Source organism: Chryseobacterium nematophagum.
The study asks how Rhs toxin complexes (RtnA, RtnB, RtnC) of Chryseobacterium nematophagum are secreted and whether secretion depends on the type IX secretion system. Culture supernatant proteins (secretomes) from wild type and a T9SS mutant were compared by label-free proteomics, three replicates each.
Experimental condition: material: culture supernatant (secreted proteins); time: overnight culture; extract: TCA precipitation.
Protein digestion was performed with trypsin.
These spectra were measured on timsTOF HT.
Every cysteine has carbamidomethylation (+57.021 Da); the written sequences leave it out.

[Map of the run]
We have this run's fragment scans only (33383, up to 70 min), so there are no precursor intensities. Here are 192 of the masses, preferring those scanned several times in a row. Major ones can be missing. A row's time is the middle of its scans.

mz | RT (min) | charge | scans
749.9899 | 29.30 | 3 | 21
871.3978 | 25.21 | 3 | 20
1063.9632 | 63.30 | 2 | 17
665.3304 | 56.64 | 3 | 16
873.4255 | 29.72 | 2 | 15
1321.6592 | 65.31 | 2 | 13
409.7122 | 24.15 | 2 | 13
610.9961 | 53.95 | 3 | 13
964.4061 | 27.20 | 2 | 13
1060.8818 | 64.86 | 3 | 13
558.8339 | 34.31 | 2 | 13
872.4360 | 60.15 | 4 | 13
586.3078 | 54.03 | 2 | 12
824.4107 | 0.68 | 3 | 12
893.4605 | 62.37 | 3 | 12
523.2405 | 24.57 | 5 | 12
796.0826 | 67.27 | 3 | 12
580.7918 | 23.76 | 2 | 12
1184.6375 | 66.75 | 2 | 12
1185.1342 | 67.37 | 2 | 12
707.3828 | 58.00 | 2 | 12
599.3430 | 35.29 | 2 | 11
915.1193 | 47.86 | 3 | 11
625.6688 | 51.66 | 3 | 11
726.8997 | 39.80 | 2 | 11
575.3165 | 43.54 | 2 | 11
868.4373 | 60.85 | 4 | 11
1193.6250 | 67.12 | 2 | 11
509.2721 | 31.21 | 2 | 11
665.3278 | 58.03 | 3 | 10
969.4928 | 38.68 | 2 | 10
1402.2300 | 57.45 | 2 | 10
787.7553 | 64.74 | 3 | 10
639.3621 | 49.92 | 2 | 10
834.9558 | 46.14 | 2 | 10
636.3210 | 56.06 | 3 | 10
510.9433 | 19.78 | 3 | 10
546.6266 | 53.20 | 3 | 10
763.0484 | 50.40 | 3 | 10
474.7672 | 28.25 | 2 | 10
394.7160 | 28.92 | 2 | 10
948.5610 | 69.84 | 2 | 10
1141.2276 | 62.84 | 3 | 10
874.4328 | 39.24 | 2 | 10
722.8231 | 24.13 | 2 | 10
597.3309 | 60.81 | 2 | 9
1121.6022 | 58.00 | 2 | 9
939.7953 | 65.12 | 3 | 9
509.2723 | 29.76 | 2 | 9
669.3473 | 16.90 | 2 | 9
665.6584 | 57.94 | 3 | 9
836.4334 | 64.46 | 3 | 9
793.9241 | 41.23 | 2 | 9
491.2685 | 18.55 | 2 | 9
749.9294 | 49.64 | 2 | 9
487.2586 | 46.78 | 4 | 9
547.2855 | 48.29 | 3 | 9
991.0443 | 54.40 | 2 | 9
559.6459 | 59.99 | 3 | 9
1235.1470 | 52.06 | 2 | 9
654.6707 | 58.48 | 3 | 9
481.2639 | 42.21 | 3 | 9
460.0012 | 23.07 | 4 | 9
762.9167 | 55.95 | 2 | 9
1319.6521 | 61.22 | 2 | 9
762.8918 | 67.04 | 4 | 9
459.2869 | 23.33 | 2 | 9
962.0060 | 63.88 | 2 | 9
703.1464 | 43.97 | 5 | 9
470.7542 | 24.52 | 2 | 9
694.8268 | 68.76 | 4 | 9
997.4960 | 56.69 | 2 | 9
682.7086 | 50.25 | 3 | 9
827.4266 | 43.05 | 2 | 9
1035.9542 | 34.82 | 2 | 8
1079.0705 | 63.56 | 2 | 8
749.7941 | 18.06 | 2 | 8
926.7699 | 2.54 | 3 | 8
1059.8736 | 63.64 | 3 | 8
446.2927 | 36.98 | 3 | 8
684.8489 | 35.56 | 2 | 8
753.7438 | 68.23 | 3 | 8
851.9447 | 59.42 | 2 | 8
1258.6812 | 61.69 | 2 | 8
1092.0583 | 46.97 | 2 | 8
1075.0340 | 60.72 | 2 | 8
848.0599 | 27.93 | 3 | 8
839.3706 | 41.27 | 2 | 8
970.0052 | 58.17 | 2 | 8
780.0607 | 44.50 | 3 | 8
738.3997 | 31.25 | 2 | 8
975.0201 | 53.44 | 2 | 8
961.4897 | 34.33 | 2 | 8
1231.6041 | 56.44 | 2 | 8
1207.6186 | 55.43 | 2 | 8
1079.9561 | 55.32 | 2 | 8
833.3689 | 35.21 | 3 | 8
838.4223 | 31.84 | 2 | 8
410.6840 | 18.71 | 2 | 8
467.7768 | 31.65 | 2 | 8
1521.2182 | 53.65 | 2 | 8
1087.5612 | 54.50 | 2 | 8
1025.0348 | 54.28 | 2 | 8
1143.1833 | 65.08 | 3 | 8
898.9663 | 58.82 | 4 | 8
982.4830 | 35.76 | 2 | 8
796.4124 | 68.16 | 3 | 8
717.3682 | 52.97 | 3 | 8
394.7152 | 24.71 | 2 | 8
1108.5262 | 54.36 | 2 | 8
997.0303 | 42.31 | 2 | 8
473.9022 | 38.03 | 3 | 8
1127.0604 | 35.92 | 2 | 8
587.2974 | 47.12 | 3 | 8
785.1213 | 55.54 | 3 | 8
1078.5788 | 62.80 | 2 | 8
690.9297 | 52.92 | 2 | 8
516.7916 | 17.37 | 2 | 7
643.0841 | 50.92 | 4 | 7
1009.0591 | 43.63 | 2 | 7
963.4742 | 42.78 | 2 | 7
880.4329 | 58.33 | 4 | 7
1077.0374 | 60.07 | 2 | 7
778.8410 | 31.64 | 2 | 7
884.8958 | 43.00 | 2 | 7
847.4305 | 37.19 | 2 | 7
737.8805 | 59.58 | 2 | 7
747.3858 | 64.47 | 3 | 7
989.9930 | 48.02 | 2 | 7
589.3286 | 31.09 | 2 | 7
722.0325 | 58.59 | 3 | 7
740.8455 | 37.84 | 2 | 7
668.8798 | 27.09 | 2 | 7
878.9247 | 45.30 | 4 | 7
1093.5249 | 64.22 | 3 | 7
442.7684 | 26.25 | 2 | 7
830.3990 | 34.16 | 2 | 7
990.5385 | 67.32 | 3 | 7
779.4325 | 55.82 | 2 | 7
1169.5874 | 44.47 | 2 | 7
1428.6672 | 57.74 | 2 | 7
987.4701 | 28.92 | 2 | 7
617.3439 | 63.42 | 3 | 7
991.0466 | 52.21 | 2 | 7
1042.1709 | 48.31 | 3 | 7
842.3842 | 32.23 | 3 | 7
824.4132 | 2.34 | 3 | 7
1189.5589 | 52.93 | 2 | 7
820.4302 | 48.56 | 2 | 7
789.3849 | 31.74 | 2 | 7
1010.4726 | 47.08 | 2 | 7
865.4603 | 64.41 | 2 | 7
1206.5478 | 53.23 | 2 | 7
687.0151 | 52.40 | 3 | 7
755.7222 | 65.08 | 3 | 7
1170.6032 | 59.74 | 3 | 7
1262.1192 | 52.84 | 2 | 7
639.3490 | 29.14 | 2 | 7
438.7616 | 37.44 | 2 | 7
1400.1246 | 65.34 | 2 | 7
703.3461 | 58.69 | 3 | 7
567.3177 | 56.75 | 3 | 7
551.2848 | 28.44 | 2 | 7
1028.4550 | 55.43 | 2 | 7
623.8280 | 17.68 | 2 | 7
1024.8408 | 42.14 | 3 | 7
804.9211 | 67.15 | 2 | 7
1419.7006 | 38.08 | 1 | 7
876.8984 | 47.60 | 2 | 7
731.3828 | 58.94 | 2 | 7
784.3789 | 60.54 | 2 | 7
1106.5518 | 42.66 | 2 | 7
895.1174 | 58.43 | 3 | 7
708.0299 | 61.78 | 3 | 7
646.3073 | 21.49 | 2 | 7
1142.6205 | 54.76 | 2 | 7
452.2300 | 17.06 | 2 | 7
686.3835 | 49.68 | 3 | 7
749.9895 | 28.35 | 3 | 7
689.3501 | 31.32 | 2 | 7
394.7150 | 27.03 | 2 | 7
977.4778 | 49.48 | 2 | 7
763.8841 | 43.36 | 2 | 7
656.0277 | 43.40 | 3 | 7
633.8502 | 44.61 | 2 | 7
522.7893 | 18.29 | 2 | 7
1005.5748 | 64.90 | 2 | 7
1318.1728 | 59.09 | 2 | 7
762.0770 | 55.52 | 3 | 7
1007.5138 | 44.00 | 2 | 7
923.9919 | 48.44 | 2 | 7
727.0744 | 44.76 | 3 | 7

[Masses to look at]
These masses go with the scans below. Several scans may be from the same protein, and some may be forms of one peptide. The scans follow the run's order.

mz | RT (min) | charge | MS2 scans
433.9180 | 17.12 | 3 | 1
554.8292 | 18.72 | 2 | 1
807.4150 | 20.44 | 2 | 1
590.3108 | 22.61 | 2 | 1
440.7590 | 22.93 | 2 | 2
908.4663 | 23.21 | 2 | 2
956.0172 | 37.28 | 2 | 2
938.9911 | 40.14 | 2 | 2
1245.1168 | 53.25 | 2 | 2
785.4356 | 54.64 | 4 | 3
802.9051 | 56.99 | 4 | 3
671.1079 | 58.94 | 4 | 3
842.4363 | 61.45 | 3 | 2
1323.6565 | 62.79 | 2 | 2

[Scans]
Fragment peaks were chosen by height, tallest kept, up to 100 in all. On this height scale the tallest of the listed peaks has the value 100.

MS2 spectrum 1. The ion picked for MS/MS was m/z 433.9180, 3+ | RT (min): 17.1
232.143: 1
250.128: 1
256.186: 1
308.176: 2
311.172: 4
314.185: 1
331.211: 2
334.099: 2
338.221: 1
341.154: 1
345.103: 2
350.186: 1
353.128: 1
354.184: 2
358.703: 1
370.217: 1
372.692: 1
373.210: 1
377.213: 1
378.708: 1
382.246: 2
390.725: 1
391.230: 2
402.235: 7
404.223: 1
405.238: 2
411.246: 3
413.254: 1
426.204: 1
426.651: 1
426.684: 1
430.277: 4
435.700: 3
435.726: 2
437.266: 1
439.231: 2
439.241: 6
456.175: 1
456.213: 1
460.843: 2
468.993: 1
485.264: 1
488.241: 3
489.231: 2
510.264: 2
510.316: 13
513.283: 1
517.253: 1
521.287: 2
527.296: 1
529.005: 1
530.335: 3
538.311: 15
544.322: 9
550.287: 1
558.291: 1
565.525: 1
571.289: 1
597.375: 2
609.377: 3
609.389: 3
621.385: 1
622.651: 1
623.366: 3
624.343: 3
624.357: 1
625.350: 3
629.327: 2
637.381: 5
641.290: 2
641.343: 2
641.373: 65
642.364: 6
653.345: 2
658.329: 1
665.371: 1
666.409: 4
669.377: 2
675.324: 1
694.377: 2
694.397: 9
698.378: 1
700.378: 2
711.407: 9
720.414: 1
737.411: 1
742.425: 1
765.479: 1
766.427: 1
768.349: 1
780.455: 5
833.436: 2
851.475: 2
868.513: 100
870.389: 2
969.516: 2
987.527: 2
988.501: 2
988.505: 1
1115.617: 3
Matched peaks: none made
Possible identities: none found

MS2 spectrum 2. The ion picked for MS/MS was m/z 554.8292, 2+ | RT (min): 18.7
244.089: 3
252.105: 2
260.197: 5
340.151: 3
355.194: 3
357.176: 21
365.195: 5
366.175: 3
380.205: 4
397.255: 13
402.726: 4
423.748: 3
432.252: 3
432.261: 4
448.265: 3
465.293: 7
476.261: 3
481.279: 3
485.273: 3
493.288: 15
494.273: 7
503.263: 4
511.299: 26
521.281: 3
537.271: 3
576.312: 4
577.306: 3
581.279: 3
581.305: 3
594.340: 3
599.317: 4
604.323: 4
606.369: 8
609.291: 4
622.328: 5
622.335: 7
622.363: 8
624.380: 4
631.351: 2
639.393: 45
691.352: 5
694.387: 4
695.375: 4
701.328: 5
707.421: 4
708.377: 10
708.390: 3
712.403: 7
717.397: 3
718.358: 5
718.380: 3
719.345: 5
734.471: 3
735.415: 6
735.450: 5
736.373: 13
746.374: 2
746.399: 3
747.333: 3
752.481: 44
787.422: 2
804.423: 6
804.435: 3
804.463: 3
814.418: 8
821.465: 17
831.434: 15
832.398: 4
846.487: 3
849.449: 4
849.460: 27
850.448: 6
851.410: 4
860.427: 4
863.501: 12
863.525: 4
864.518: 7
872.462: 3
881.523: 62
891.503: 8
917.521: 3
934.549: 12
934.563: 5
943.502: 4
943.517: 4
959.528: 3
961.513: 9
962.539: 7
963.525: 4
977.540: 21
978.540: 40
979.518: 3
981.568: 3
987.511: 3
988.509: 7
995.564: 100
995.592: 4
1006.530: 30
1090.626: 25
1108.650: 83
Matched peaks: y2 +LK at 260.197, y3 +H at 397.255, y4 +N at 511.299, y5 +K at 639.393, y6 +L at 752.481, y7 +E at 881.523, y8 +N at 995.564, b3 +INE at 357.176, b6 +LKN at 712.403, b7 +H at 849.460, b8 +L at 962.539, y4-H2O at 493.288, y4-NH3 at 494.273, y5-NH3 at 622.363, y6-NH3 at 735.450, y7-H2O at 863.501, y7-H2O^2 at 432.261, y8-H2O at 977.540, y8-NH3 at 978.540, b3-NH3 at 340.151, b6-H2O at 694.387, b6-NH3 at 695.375, a7 at 821.465, a8 at 934.549, parent at 1108.650, int(NHL) at 365.195, int(KNH) at 380.205, int(NELK) at 485.273
Possible identities:
  INELKNHLK (0.99)
From: Zinc ribbon domain protein (D1631_13110, A0A3M7TI79)

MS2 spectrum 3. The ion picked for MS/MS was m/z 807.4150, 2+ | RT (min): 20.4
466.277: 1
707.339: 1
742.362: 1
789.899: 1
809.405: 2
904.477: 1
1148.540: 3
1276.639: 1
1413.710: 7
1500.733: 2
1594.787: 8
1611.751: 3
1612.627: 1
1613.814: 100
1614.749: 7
Matched peaks: y8 at 904.477, y10 +N(+0.98)E at 1148.540, y11 +K at 1276.639, y12 +H at 1413.710, y13 +S at 1500.733, b4 at 466.277, y13-NH3^2 at 742.362, parent at 1613.814
Possible identities:
  ISHKN(+0.98)ETLNDLNSK (0.80)
From: Zinc ribbon domain protein (D1631_13110, A0A3M7TI79), if the peptide is right

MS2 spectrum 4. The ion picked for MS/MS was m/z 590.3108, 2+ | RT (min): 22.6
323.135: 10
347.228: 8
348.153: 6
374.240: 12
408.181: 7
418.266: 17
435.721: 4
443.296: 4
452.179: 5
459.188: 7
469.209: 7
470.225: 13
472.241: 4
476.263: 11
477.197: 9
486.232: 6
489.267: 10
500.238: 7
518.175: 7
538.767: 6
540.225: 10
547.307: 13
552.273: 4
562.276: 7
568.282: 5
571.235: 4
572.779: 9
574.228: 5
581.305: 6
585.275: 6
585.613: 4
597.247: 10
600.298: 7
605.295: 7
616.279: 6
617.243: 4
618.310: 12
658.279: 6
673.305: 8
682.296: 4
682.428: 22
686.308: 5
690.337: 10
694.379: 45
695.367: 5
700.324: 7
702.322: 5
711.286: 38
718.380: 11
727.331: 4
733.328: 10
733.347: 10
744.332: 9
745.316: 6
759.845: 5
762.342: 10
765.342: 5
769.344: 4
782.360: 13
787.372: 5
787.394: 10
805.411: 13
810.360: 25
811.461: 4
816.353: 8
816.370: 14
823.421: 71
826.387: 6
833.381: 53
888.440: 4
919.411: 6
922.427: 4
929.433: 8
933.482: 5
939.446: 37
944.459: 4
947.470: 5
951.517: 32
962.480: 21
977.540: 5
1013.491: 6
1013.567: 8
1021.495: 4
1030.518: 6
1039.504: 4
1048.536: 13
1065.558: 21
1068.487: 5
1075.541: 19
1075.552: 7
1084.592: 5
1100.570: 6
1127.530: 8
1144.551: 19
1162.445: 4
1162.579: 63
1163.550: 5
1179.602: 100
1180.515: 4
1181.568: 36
Matched peaks: y3 +LSK at 347.228, y4 +A at 418.266, y5 +E at 547.307, y6 +F at 694.379, y7 +E at 823.421, y8 +K at 951.517, y8^2 at 476.263, y9 +N at 1065.558, b4 at 486.232, b6 +FE at 762.342, b7 +A at 833.381, y7-H2O at 805.411, y9-NH3 at 1048.536, b4-NH3 at 469.209, b5-NH3 at 616.279, b6-H2O at 744.332, b6-NH3 at 745.316, b7-NH3 at 816.353, b8-NH3 at 929.433, parent-H2O^2 at 581.305, parent at 1179.602, int(FEA) at 348.153, int(EFEA) at 477.197
Possible identities:
  NNKEFEALSK (0.99)
From: Zinc ribbon domain protein (D1631_13110, A0A3M7TI79)

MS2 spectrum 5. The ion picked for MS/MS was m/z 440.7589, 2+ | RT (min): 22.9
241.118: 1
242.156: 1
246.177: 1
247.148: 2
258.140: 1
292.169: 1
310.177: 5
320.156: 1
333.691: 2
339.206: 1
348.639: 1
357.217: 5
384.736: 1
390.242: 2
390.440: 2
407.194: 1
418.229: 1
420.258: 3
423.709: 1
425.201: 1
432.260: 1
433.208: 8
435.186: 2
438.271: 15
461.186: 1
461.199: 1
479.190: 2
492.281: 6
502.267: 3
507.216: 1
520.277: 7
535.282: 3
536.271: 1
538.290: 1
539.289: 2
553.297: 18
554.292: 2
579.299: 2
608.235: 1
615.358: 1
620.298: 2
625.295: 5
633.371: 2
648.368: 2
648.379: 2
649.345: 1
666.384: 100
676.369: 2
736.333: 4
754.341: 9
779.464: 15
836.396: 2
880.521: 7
Matched peaks: y2 +YK at 310.177, y3 +K at 438.271, y4 +D at 553.297, y5 +I at 666.384, y5^2 at 333.691, y6 +L at 779.464, y6^2 at 390.242, y3-H2O at 420.258, y4-H2O at 535.282, y4-NH3 at 536.271, y5-H2O at 648.368, y5-NH3 at 649.345, int(DKY) at 407.194, int(IDKY) at 520.277
Possible identities:
  TLIDKYK (0.99)
From: Zinc ribbon domain protein (D1631_13110, A0A3M7TI79)

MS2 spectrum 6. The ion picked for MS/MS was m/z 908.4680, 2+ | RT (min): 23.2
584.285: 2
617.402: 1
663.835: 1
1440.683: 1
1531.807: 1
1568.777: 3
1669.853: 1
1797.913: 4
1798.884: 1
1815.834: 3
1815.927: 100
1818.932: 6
Matched peaks: y5 at 617.402, y13 at 1531.807, b5 at 584.285, b12 at 1440.683, b13 +K at 1568.777, parent at 1815.927
Possible identities:
  FHADIKDQEDQIKTK (0.90)
From: Zinc ribbon domain protein (D1631_13110, A0A3M7TI79)

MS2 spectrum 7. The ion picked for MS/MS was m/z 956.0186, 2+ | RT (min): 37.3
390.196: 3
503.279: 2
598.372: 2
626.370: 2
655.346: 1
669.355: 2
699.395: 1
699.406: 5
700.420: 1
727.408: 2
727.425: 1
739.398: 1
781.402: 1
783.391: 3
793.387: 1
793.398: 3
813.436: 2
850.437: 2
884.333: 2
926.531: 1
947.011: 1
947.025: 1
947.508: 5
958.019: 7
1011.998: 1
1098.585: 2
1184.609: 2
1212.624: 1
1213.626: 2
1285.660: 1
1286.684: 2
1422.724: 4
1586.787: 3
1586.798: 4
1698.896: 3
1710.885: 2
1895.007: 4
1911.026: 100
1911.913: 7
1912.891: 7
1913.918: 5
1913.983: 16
Matched peaks: y3 +NEK at 390.196, y4 +I at 503.279, y6 +PV at 699.406, y7 +N at 813.436, y8 +I at 926.531, y10 +EE at 1184.609, y11 +T at 1285.660, y12 +H at 1422.724, y13^2 +Y at 793.398, y14 +I at 1698.896, b5 at 626.370, b6 +T at 727.408, b9 +EEI at 1098.585, b10 +N at 1212.624, b11^2 +P at 655.346, a5 at 598.372, parent-H2O^2 at 947.011, parent-NH3^2 at 947.508, parent at 1911.026, b10 iso1 at 1213.626
Possible identities:
  IVIYHTEEINPVINEK (0.99)
From: Uroporphyrinogen-III synthase (D1632_02850, A0A3M7LDV9)

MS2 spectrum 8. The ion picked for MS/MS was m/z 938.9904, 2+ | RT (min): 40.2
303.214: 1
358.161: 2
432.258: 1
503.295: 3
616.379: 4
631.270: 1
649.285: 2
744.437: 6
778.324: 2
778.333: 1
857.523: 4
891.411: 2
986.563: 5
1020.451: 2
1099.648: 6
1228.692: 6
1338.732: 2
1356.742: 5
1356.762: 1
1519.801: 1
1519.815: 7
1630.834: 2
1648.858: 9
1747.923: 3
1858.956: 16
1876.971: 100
Matched peaks: y2 +KR at 303.214, y3 +E at 432.258, y4 +A at 503.295, y5 +L at 616.379, y6 +Q at 744.437, y7 +I at 857.523, y8 +E at 986.563, y9 +L at 1099.648, y10 +E at 1228.692, y11 +Q at 1356.742, y12 +Y at 1519.815, y13 +E at 1648.858, y14 +V at 1747.923, b3 +EVE at 358.161, b5 +YQ at 649.285, b6 +E at 778.324, b7 +L at 891.411, b8 +E at 1020.451, y11-H2O at 1338.732, y13-H2O at 1630.834, b5-H2O at 631.270, parent at 1876.971
Possible identities:
  EVEYQELEIQLAEKR (0.99)
From: Zinc ribbon domain protein (D1631_13110, A0A3M7TI79)

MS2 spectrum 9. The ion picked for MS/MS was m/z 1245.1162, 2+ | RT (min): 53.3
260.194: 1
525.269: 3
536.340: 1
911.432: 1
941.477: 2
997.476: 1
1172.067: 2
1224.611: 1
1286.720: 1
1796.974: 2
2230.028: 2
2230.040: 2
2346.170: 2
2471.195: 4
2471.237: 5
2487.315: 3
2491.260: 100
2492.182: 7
Matched peaks: y2 +LK at 260.194, y4 +LY at 536.340, y11 at 1286.720, y15 at 1796.974, b19 at 2230.028, b20^2 +L at 1172.067
Possible identities:
  EFSVDDFSLYPNPAKNELYLK (0.90)
From: Aminopeptidase N (D1632_13225, A0A3M7L965)

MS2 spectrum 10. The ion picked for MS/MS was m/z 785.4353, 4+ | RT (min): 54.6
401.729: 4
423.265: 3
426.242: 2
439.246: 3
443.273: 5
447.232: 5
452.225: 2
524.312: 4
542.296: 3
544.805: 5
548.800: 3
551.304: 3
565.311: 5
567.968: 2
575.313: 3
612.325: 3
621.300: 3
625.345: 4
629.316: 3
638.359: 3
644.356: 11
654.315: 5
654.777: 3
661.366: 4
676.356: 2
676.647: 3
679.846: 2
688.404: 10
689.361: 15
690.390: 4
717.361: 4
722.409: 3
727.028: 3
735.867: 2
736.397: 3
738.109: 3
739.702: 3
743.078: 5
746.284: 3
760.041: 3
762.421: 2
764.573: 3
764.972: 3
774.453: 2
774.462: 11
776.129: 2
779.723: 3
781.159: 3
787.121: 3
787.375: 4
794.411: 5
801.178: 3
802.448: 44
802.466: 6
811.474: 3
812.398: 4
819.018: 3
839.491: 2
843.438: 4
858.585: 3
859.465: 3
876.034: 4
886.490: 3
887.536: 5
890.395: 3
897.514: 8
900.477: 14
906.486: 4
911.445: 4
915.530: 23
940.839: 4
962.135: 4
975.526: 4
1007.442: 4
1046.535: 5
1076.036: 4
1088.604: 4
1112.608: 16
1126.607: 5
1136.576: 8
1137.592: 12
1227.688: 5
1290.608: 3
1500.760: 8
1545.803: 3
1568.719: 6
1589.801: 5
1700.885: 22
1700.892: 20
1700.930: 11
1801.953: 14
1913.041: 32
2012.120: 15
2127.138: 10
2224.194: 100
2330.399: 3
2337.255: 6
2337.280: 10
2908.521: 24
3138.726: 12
Matched peaks: y3 +YLK at 423.265, y7 at 911.445, y9 +PK at 1136.576, y10^2 +L at 625.345, y12 +NH at 1500.760, y13^2 +S at 794.411, y14 +L at 1700.885, y15^2 +V at 900.477, y16 +L at 1913.041, y16^3 at 638.359, y17 +V at 2012.120, y18 +D at 2127.138, y19 +P at 2224.194, y19^2 at 1112.608, y20 +I at 2337.280, b5 at 542.296, b6 +F at 689.361, b7 +I at 802.448, b7^2 at 401.729, b8 +I at 915.530, b8-H2O at 897.514, b15-NH3^2 at 811.474, a6 at 661.366, a7 at 774.453, a8 at 887.536, parent at 3138.726, int(LSNH) at 452.225, int(PDVLV) at 524.312
Possible identities:
  INKGEFIIPDVLVLSNHLPKEETEYLK (0.98)
From: beta-N-acetylhexosaminidase (D1631_12920, A0A3M7TGW7)

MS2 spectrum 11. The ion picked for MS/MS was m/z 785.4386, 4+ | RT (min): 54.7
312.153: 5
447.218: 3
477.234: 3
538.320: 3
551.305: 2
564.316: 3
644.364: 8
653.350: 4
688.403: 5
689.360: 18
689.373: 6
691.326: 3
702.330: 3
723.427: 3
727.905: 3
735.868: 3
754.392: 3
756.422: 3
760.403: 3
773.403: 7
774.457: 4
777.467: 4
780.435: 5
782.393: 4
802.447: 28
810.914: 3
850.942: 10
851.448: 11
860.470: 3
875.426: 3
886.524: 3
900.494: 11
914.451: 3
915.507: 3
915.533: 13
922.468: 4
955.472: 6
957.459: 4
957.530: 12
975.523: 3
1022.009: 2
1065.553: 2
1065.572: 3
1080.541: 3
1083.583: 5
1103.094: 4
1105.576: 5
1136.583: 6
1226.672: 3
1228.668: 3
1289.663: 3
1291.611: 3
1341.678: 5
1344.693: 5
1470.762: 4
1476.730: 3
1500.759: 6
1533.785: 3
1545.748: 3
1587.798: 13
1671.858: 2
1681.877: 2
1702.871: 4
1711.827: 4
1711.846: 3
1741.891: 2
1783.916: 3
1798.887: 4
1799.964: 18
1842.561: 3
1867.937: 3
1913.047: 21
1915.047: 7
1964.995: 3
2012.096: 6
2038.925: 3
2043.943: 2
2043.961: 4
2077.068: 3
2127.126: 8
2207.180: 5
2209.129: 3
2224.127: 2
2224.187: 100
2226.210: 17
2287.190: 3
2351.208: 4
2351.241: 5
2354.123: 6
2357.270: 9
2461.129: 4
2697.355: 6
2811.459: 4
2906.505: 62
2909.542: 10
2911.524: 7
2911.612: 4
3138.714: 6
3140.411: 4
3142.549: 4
Same precursor as scan 10 and at about the same time. Recurring here: scan 10's b8, y9, y12, y15^2, y16, y17, y18 and y19.
Matched peaks: y5 at 653.350, y6 +E at 782.393, y9 +PKE at 1136.583, y12 +NHL at 1500.759, y13 +S at 1587.798, y14^2 +L at 850.942, y15 +V at 1799.964, y15^2 at 900.494, y16 +L at 1913.047, y17 +V at 2012.096, y18 +D at 2127.126, y19 +P at 2224.187, y25 at 2911.612, b6 at 689.360, b7 +I at 802.447, b8 +I at 915.533, b10^2 +PD at 564.316, b11 +V at 1226.672, y7-H2O^2 at 447.218, y19-NH3 at 2207.180, parent at 3138.714, int(PDV) at 312.153, y14^2 iso1 at 851.448
Possible identities:
  INKGEFIIPDVLVLSNHLPKEETEYLK (0.99)
From: beta-N-acetylhexosaminidase (D1631_12920, A0A3M7TGW7)

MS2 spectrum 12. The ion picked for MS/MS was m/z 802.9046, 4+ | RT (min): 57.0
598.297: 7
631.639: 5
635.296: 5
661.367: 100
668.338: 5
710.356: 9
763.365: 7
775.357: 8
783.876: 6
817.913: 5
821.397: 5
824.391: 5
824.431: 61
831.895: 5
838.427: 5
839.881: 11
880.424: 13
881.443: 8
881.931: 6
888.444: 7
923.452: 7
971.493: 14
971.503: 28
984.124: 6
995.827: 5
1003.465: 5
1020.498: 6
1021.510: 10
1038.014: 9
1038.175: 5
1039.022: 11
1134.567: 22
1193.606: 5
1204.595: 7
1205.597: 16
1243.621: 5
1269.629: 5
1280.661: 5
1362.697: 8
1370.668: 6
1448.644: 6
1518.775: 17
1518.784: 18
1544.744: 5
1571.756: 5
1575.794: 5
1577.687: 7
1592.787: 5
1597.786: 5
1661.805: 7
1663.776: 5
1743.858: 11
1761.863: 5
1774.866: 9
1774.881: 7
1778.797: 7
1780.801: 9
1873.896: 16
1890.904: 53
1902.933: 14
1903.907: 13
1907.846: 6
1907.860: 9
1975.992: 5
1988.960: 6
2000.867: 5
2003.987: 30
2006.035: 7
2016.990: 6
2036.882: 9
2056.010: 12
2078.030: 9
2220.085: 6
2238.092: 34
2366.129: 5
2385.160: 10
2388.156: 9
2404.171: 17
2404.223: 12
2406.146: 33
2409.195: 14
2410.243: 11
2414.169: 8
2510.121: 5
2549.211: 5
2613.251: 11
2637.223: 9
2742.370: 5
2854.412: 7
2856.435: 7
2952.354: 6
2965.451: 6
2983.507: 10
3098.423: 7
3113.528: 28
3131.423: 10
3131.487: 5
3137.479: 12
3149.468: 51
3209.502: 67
Matched peaks: none made
Possible identities: unknown
Part of the spectrum fits: EGIHAQQKEPMIGVNQELAYFYPELFR [z=4] - y5 at 661.367, y6 at 824.431, y7 at 971.503, b9 at 1021.510, y8 at 1134.567, y9 at 1205.597, b14 at 1518.775, y12 at 1575.794

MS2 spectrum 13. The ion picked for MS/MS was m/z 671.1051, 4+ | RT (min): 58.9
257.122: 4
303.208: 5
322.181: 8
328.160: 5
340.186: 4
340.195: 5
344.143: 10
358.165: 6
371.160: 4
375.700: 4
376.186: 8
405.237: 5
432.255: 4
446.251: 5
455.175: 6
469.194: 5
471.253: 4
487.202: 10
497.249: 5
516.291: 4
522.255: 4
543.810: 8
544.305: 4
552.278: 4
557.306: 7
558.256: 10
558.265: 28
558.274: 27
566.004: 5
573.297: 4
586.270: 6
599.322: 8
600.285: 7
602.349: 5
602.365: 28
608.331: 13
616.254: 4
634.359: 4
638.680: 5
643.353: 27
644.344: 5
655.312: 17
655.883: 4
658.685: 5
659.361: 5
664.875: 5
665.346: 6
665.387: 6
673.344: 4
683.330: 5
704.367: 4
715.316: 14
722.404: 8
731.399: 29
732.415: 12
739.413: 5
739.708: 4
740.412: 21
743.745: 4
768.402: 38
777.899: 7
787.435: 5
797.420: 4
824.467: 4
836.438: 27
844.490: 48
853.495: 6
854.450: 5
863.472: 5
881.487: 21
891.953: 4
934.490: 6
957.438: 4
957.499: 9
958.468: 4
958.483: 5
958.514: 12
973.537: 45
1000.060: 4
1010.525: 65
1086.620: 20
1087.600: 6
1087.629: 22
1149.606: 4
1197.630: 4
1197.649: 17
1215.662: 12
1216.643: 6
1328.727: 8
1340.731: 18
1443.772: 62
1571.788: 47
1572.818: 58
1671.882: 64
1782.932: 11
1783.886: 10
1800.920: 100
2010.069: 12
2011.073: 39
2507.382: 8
Matched peaks: y2 +KR at 303.208, y3 +E at 432.255, y5 +GL at 602.365, y6 +E at 731.399, y7 +I at 844.490, y8 +E at 973.537, y9 +I at 1086.620, y9^2 at 543.810, y10 +E at 1215.662, y10^2 at 608.331, y11 +L at 1328.727, y11^2 at 664.875, y12 +D at 1443.772, y13 +E at 1572.818, y14 +V at 1671.882, y14^2 at 836.438, y15 +E at 1800.920, y16^2 +I at 957.499, y16^3 at 638.680, y17 +P at 2011.073, b5 at 558.265, b7 +LP at 768.402, b8 +I at 881.487, b9 +E at 1010.525, y10-H2O at 1197.649, y10-H2O^2 at 599.322, y13-H2O^2 at 777.899, y15-H2O at 1782.932, y15-NH3 at 1783.886, y15-H2O^2 at 891.953, b7-H2O^2 at 375.700, b7-NH3^2 at 376.186, b8-H2O at 863.472, b9-NH3^2 at 497.249, a8 at 853.495, int(ELP) at 340.186, int(VED) at 344.143, int(EDLE) at 487.202, int(PIEVED) at 683.330, y9 iso1 at 1087.629
Possible identities:
  NTRGELPIEVEDLEIEIEGLEKR (0.99)
From: Zinc ribbon domain protein (D1631_13110, A0A3M7TI79)

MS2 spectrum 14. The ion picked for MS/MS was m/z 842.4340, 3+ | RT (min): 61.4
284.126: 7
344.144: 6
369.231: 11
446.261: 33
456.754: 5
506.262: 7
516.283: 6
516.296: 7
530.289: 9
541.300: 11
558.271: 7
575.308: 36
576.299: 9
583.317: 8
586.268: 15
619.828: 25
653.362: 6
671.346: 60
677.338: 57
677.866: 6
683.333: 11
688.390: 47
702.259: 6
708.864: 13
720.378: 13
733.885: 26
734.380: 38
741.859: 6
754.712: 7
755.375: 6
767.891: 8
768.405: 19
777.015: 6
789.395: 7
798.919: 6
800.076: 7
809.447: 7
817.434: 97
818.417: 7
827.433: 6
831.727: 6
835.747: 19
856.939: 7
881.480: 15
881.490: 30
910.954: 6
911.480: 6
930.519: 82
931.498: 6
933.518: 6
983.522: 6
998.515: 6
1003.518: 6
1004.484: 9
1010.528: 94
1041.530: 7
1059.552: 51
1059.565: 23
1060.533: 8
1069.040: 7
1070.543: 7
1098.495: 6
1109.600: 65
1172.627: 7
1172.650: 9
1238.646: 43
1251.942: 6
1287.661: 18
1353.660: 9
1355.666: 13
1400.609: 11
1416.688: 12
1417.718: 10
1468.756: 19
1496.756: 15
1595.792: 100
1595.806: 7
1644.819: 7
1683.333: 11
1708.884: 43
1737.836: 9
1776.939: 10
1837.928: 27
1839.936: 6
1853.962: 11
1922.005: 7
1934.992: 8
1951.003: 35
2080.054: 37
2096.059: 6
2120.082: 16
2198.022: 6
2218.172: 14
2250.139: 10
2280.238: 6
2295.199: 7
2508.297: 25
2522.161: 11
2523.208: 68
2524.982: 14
Against scan 13, this peptide measures about 156.11 Da lighter. Recurring here: scan 13's b5, b7, b8 and b9. Shifted by that mass: that scan's y5 to 446.261 (y4 here), y7 to 688.390 (y6 here), y8 to 817.434 (y7 here), y9 to 930.519 (y8 here), y10 to 1059.552 (y9 here).
Matched peaks: y4 at 446.261, y5 +E at 575.308, y6 +I at 688.390, y7 +E at 817.434, y8 +I at 930.519, y9 +E at 1059.552, y9^2 at 530.289, y10 +L at 1172.650, y11 +D at 1287.661, y12 +E at 1416.688, y12^2 at 708.864, y14 +EV at 1644.819, b5 at 558.271, b6 +L at 671.346, b7 +P at 768.405, b8 +I at 881.480, b9 +E at 1010.528, b10 +V at 1109.600, b11 +E at 1238.646, b11^2 at 619.828, b12 +D at 1353.660, b12^2 at 677.338, b13^2 +L at 733.885, b14 +E at 1595.792, b15 +I at 1708.884, b16 +E at 1837.928, b17 +I at 1951.003, b18 +E at 2080.054, b19^2 +G at 1069.040, b20 +L at 2250.139, y8-H2O^2 at 456.754, y9-H2O at 1041.530, b14-H2O^2 at 789.395, b16-NH3^2 at 910.954, b19-NH3 at 2120.082, b19-NH3^2 at 1060.533, int(VED) at 344.144, b13^2 iso1 at 734.380
Possible identities:
  NTRGELPIEVEDLEIEIEGLEK (0.99)
From: Zinc ribbon domain protein (D1631_13110, A0A3M7TI79)

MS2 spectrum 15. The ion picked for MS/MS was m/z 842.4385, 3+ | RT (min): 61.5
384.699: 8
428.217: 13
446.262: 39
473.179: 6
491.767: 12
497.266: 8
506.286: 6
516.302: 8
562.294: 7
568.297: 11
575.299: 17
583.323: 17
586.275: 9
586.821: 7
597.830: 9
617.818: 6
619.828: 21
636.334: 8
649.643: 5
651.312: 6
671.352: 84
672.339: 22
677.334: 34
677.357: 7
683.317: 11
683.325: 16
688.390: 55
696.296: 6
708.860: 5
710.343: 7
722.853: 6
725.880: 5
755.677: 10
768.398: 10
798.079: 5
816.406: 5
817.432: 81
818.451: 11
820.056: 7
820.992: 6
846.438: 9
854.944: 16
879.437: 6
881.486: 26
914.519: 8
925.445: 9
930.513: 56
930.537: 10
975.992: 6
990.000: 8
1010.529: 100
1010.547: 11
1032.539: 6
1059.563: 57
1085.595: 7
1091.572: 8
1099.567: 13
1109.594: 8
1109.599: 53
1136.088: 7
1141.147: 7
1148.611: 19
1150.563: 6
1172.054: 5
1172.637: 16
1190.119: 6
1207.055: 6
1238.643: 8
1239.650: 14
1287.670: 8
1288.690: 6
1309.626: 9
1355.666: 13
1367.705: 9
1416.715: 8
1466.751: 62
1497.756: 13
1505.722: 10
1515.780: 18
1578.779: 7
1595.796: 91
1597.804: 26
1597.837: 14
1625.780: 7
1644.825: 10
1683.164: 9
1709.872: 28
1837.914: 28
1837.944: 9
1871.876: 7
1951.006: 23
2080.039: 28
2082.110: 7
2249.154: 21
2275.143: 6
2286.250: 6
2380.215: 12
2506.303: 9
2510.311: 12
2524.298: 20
The same precursor as scan 14 and at about the same time. Shared peaks include that scan's y7, y8, y9, y10, y11, y12, y12^2 and y14.
Matched peaks: y4 at 446.262, y5 +E at 575.299, y6 +I at 688.390, y7 +E at 817.432, y8 +I at 930.513, y9 +E at 1059.563, y10 +L at 1172.637, y10^2 at 586.821, y11 +D at 1287.670, y12 +E at 1416.715, y12^2 at 708.860, y13 +V at 1515.780, y14 +E at 1644.825, b6 at 671.352, b7 +P at 768.398, b7^2 at 384.699, b8 +I at 881.486, b9 +E at 1010.529, b10 +V at 1109.594, b11 +E at 1238.643, b11^2 at 619.828, b12^2 +D at 677.334, b13 +L at 1466.751, b14 +E at 1595.796, b15^2 +I at 854.944, b16 +E at 1837.914, b17 +I at 1951.006, b17^2 at 975.992, b18 +E at 2080.039, b21^2 +GLE at 1190.119, y13-H2O at 1497.756, y16-NH3 at 1837.944, b10-H2O at 1091.572, b14-NH3 at 1578.779, b15-NH3^2 at 846.438, int(PIEVE) at 568.297, int(PIEVED) at 683.325
Possible identities:
  NTRGELPIEVEDLEIEIEGLEK (0.99)
From: Zinc ribbon domain protein (D1631_13110, A0A3M7TI79)

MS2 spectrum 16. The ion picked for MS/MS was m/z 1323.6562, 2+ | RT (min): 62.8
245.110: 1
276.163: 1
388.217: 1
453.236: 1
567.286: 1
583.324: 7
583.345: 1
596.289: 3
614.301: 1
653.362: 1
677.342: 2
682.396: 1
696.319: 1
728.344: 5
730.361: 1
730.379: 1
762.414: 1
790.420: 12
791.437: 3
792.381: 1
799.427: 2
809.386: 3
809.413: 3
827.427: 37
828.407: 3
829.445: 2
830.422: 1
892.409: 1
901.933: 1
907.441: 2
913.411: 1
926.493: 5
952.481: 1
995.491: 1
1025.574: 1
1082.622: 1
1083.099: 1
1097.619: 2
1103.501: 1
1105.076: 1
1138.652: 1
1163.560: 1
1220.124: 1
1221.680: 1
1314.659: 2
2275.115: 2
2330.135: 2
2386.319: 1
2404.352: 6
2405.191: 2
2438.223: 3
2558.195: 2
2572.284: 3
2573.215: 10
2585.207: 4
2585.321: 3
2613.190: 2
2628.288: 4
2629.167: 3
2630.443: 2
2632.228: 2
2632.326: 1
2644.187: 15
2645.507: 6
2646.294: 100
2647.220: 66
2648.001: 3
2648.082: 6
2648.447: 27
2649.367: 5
Matched peaks: y2 +TR at 276.163, y21 at 2275.115, b5 at 614.301, b6 +N at 728.344, b7 +V at 827.427, y17-NH3^2 at 901.933, b5-H2O at 596.289, b7-H2O at 809.413, b8-NH3 at 907.441, parent-H2O^2 at 1314.659, parent at 2646.294
Possible identities:
  ELEELNVPGEIVESLSSSEESITR (0.60)
From: Beta-casein (CSN2, P02666, Bos taurus), a common contaminant, if the peptide is right

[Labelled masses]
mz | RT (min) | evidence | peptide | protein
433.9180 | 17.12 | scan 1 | unknown | -
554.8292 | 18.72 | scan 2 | INELKNHLK | Zinc ribbon domain protein (A0A3M7TI79)
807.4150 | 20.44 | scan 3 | ISHKN(+0.98)ETLNDLNSK (uncertain) | Zinc ribbon domain protein (A0A3M7TI79), if the peptide is right
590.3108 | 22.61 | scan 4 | NNKEFEALSK | Zinc ribbon domain protein (A0A3M7TI79)
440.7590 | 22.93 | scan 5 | TLIDKYK | Zinc ribbon domain protein (A0A3M7TI79)
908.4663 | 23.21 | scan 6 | FHADIKDQEDQIKTK | Zinc ribbon domain protein (A0A3M7TI79)
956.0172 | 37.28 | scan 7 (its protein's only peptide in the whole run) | IVIYHTEEINPVINEK | Uroporphyrinogen-III synthase (A0A3M7LDV9) (rests on one peptide)
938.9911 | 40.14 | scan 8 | EVEYQELEIQLAEKR | Zinc ribbon domain protein (A0A3M7TI79)
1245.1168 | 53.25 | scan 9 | EFSVDDFSLYPNPAKNELYLK | Aminopeptidase N (A0A3M7L965)
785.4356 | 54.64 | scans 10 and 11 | INKGEFIIPDVLVLSNHLPKEETEYLK | beta-N-acetylhexosaminidase (A0A3M7TGW7)
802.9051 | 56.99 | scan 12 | unknown | -
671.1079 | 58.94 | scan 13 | NTRGELPIEVEDLEIEIEGLEKR | Zinc ribbon domain protein (A0A3M7TI79)
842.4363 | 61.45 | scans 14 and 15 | NTRGELPIEVEDLEIEIEGLEK | Zinc ribbon domain protein (A0A3M7TI79)
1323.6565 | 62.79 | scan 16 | ELEELNVPGEIVESLSSSEESITR (uncertain) | CSN2 of Bos taurus, a contaminant, if the peptide is right

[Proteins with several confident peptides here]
- Scans 2, 4, 5, 6, 8, 13, 14 and 15: 7 peptides of Zinc ribbon domain protein (D1631_13110, A0A3M7TI79). These scans cover residues 31-53, 57-71, 80-86, 94-118 and 140-148 of its 258 residues. Scan 3 may belong here too.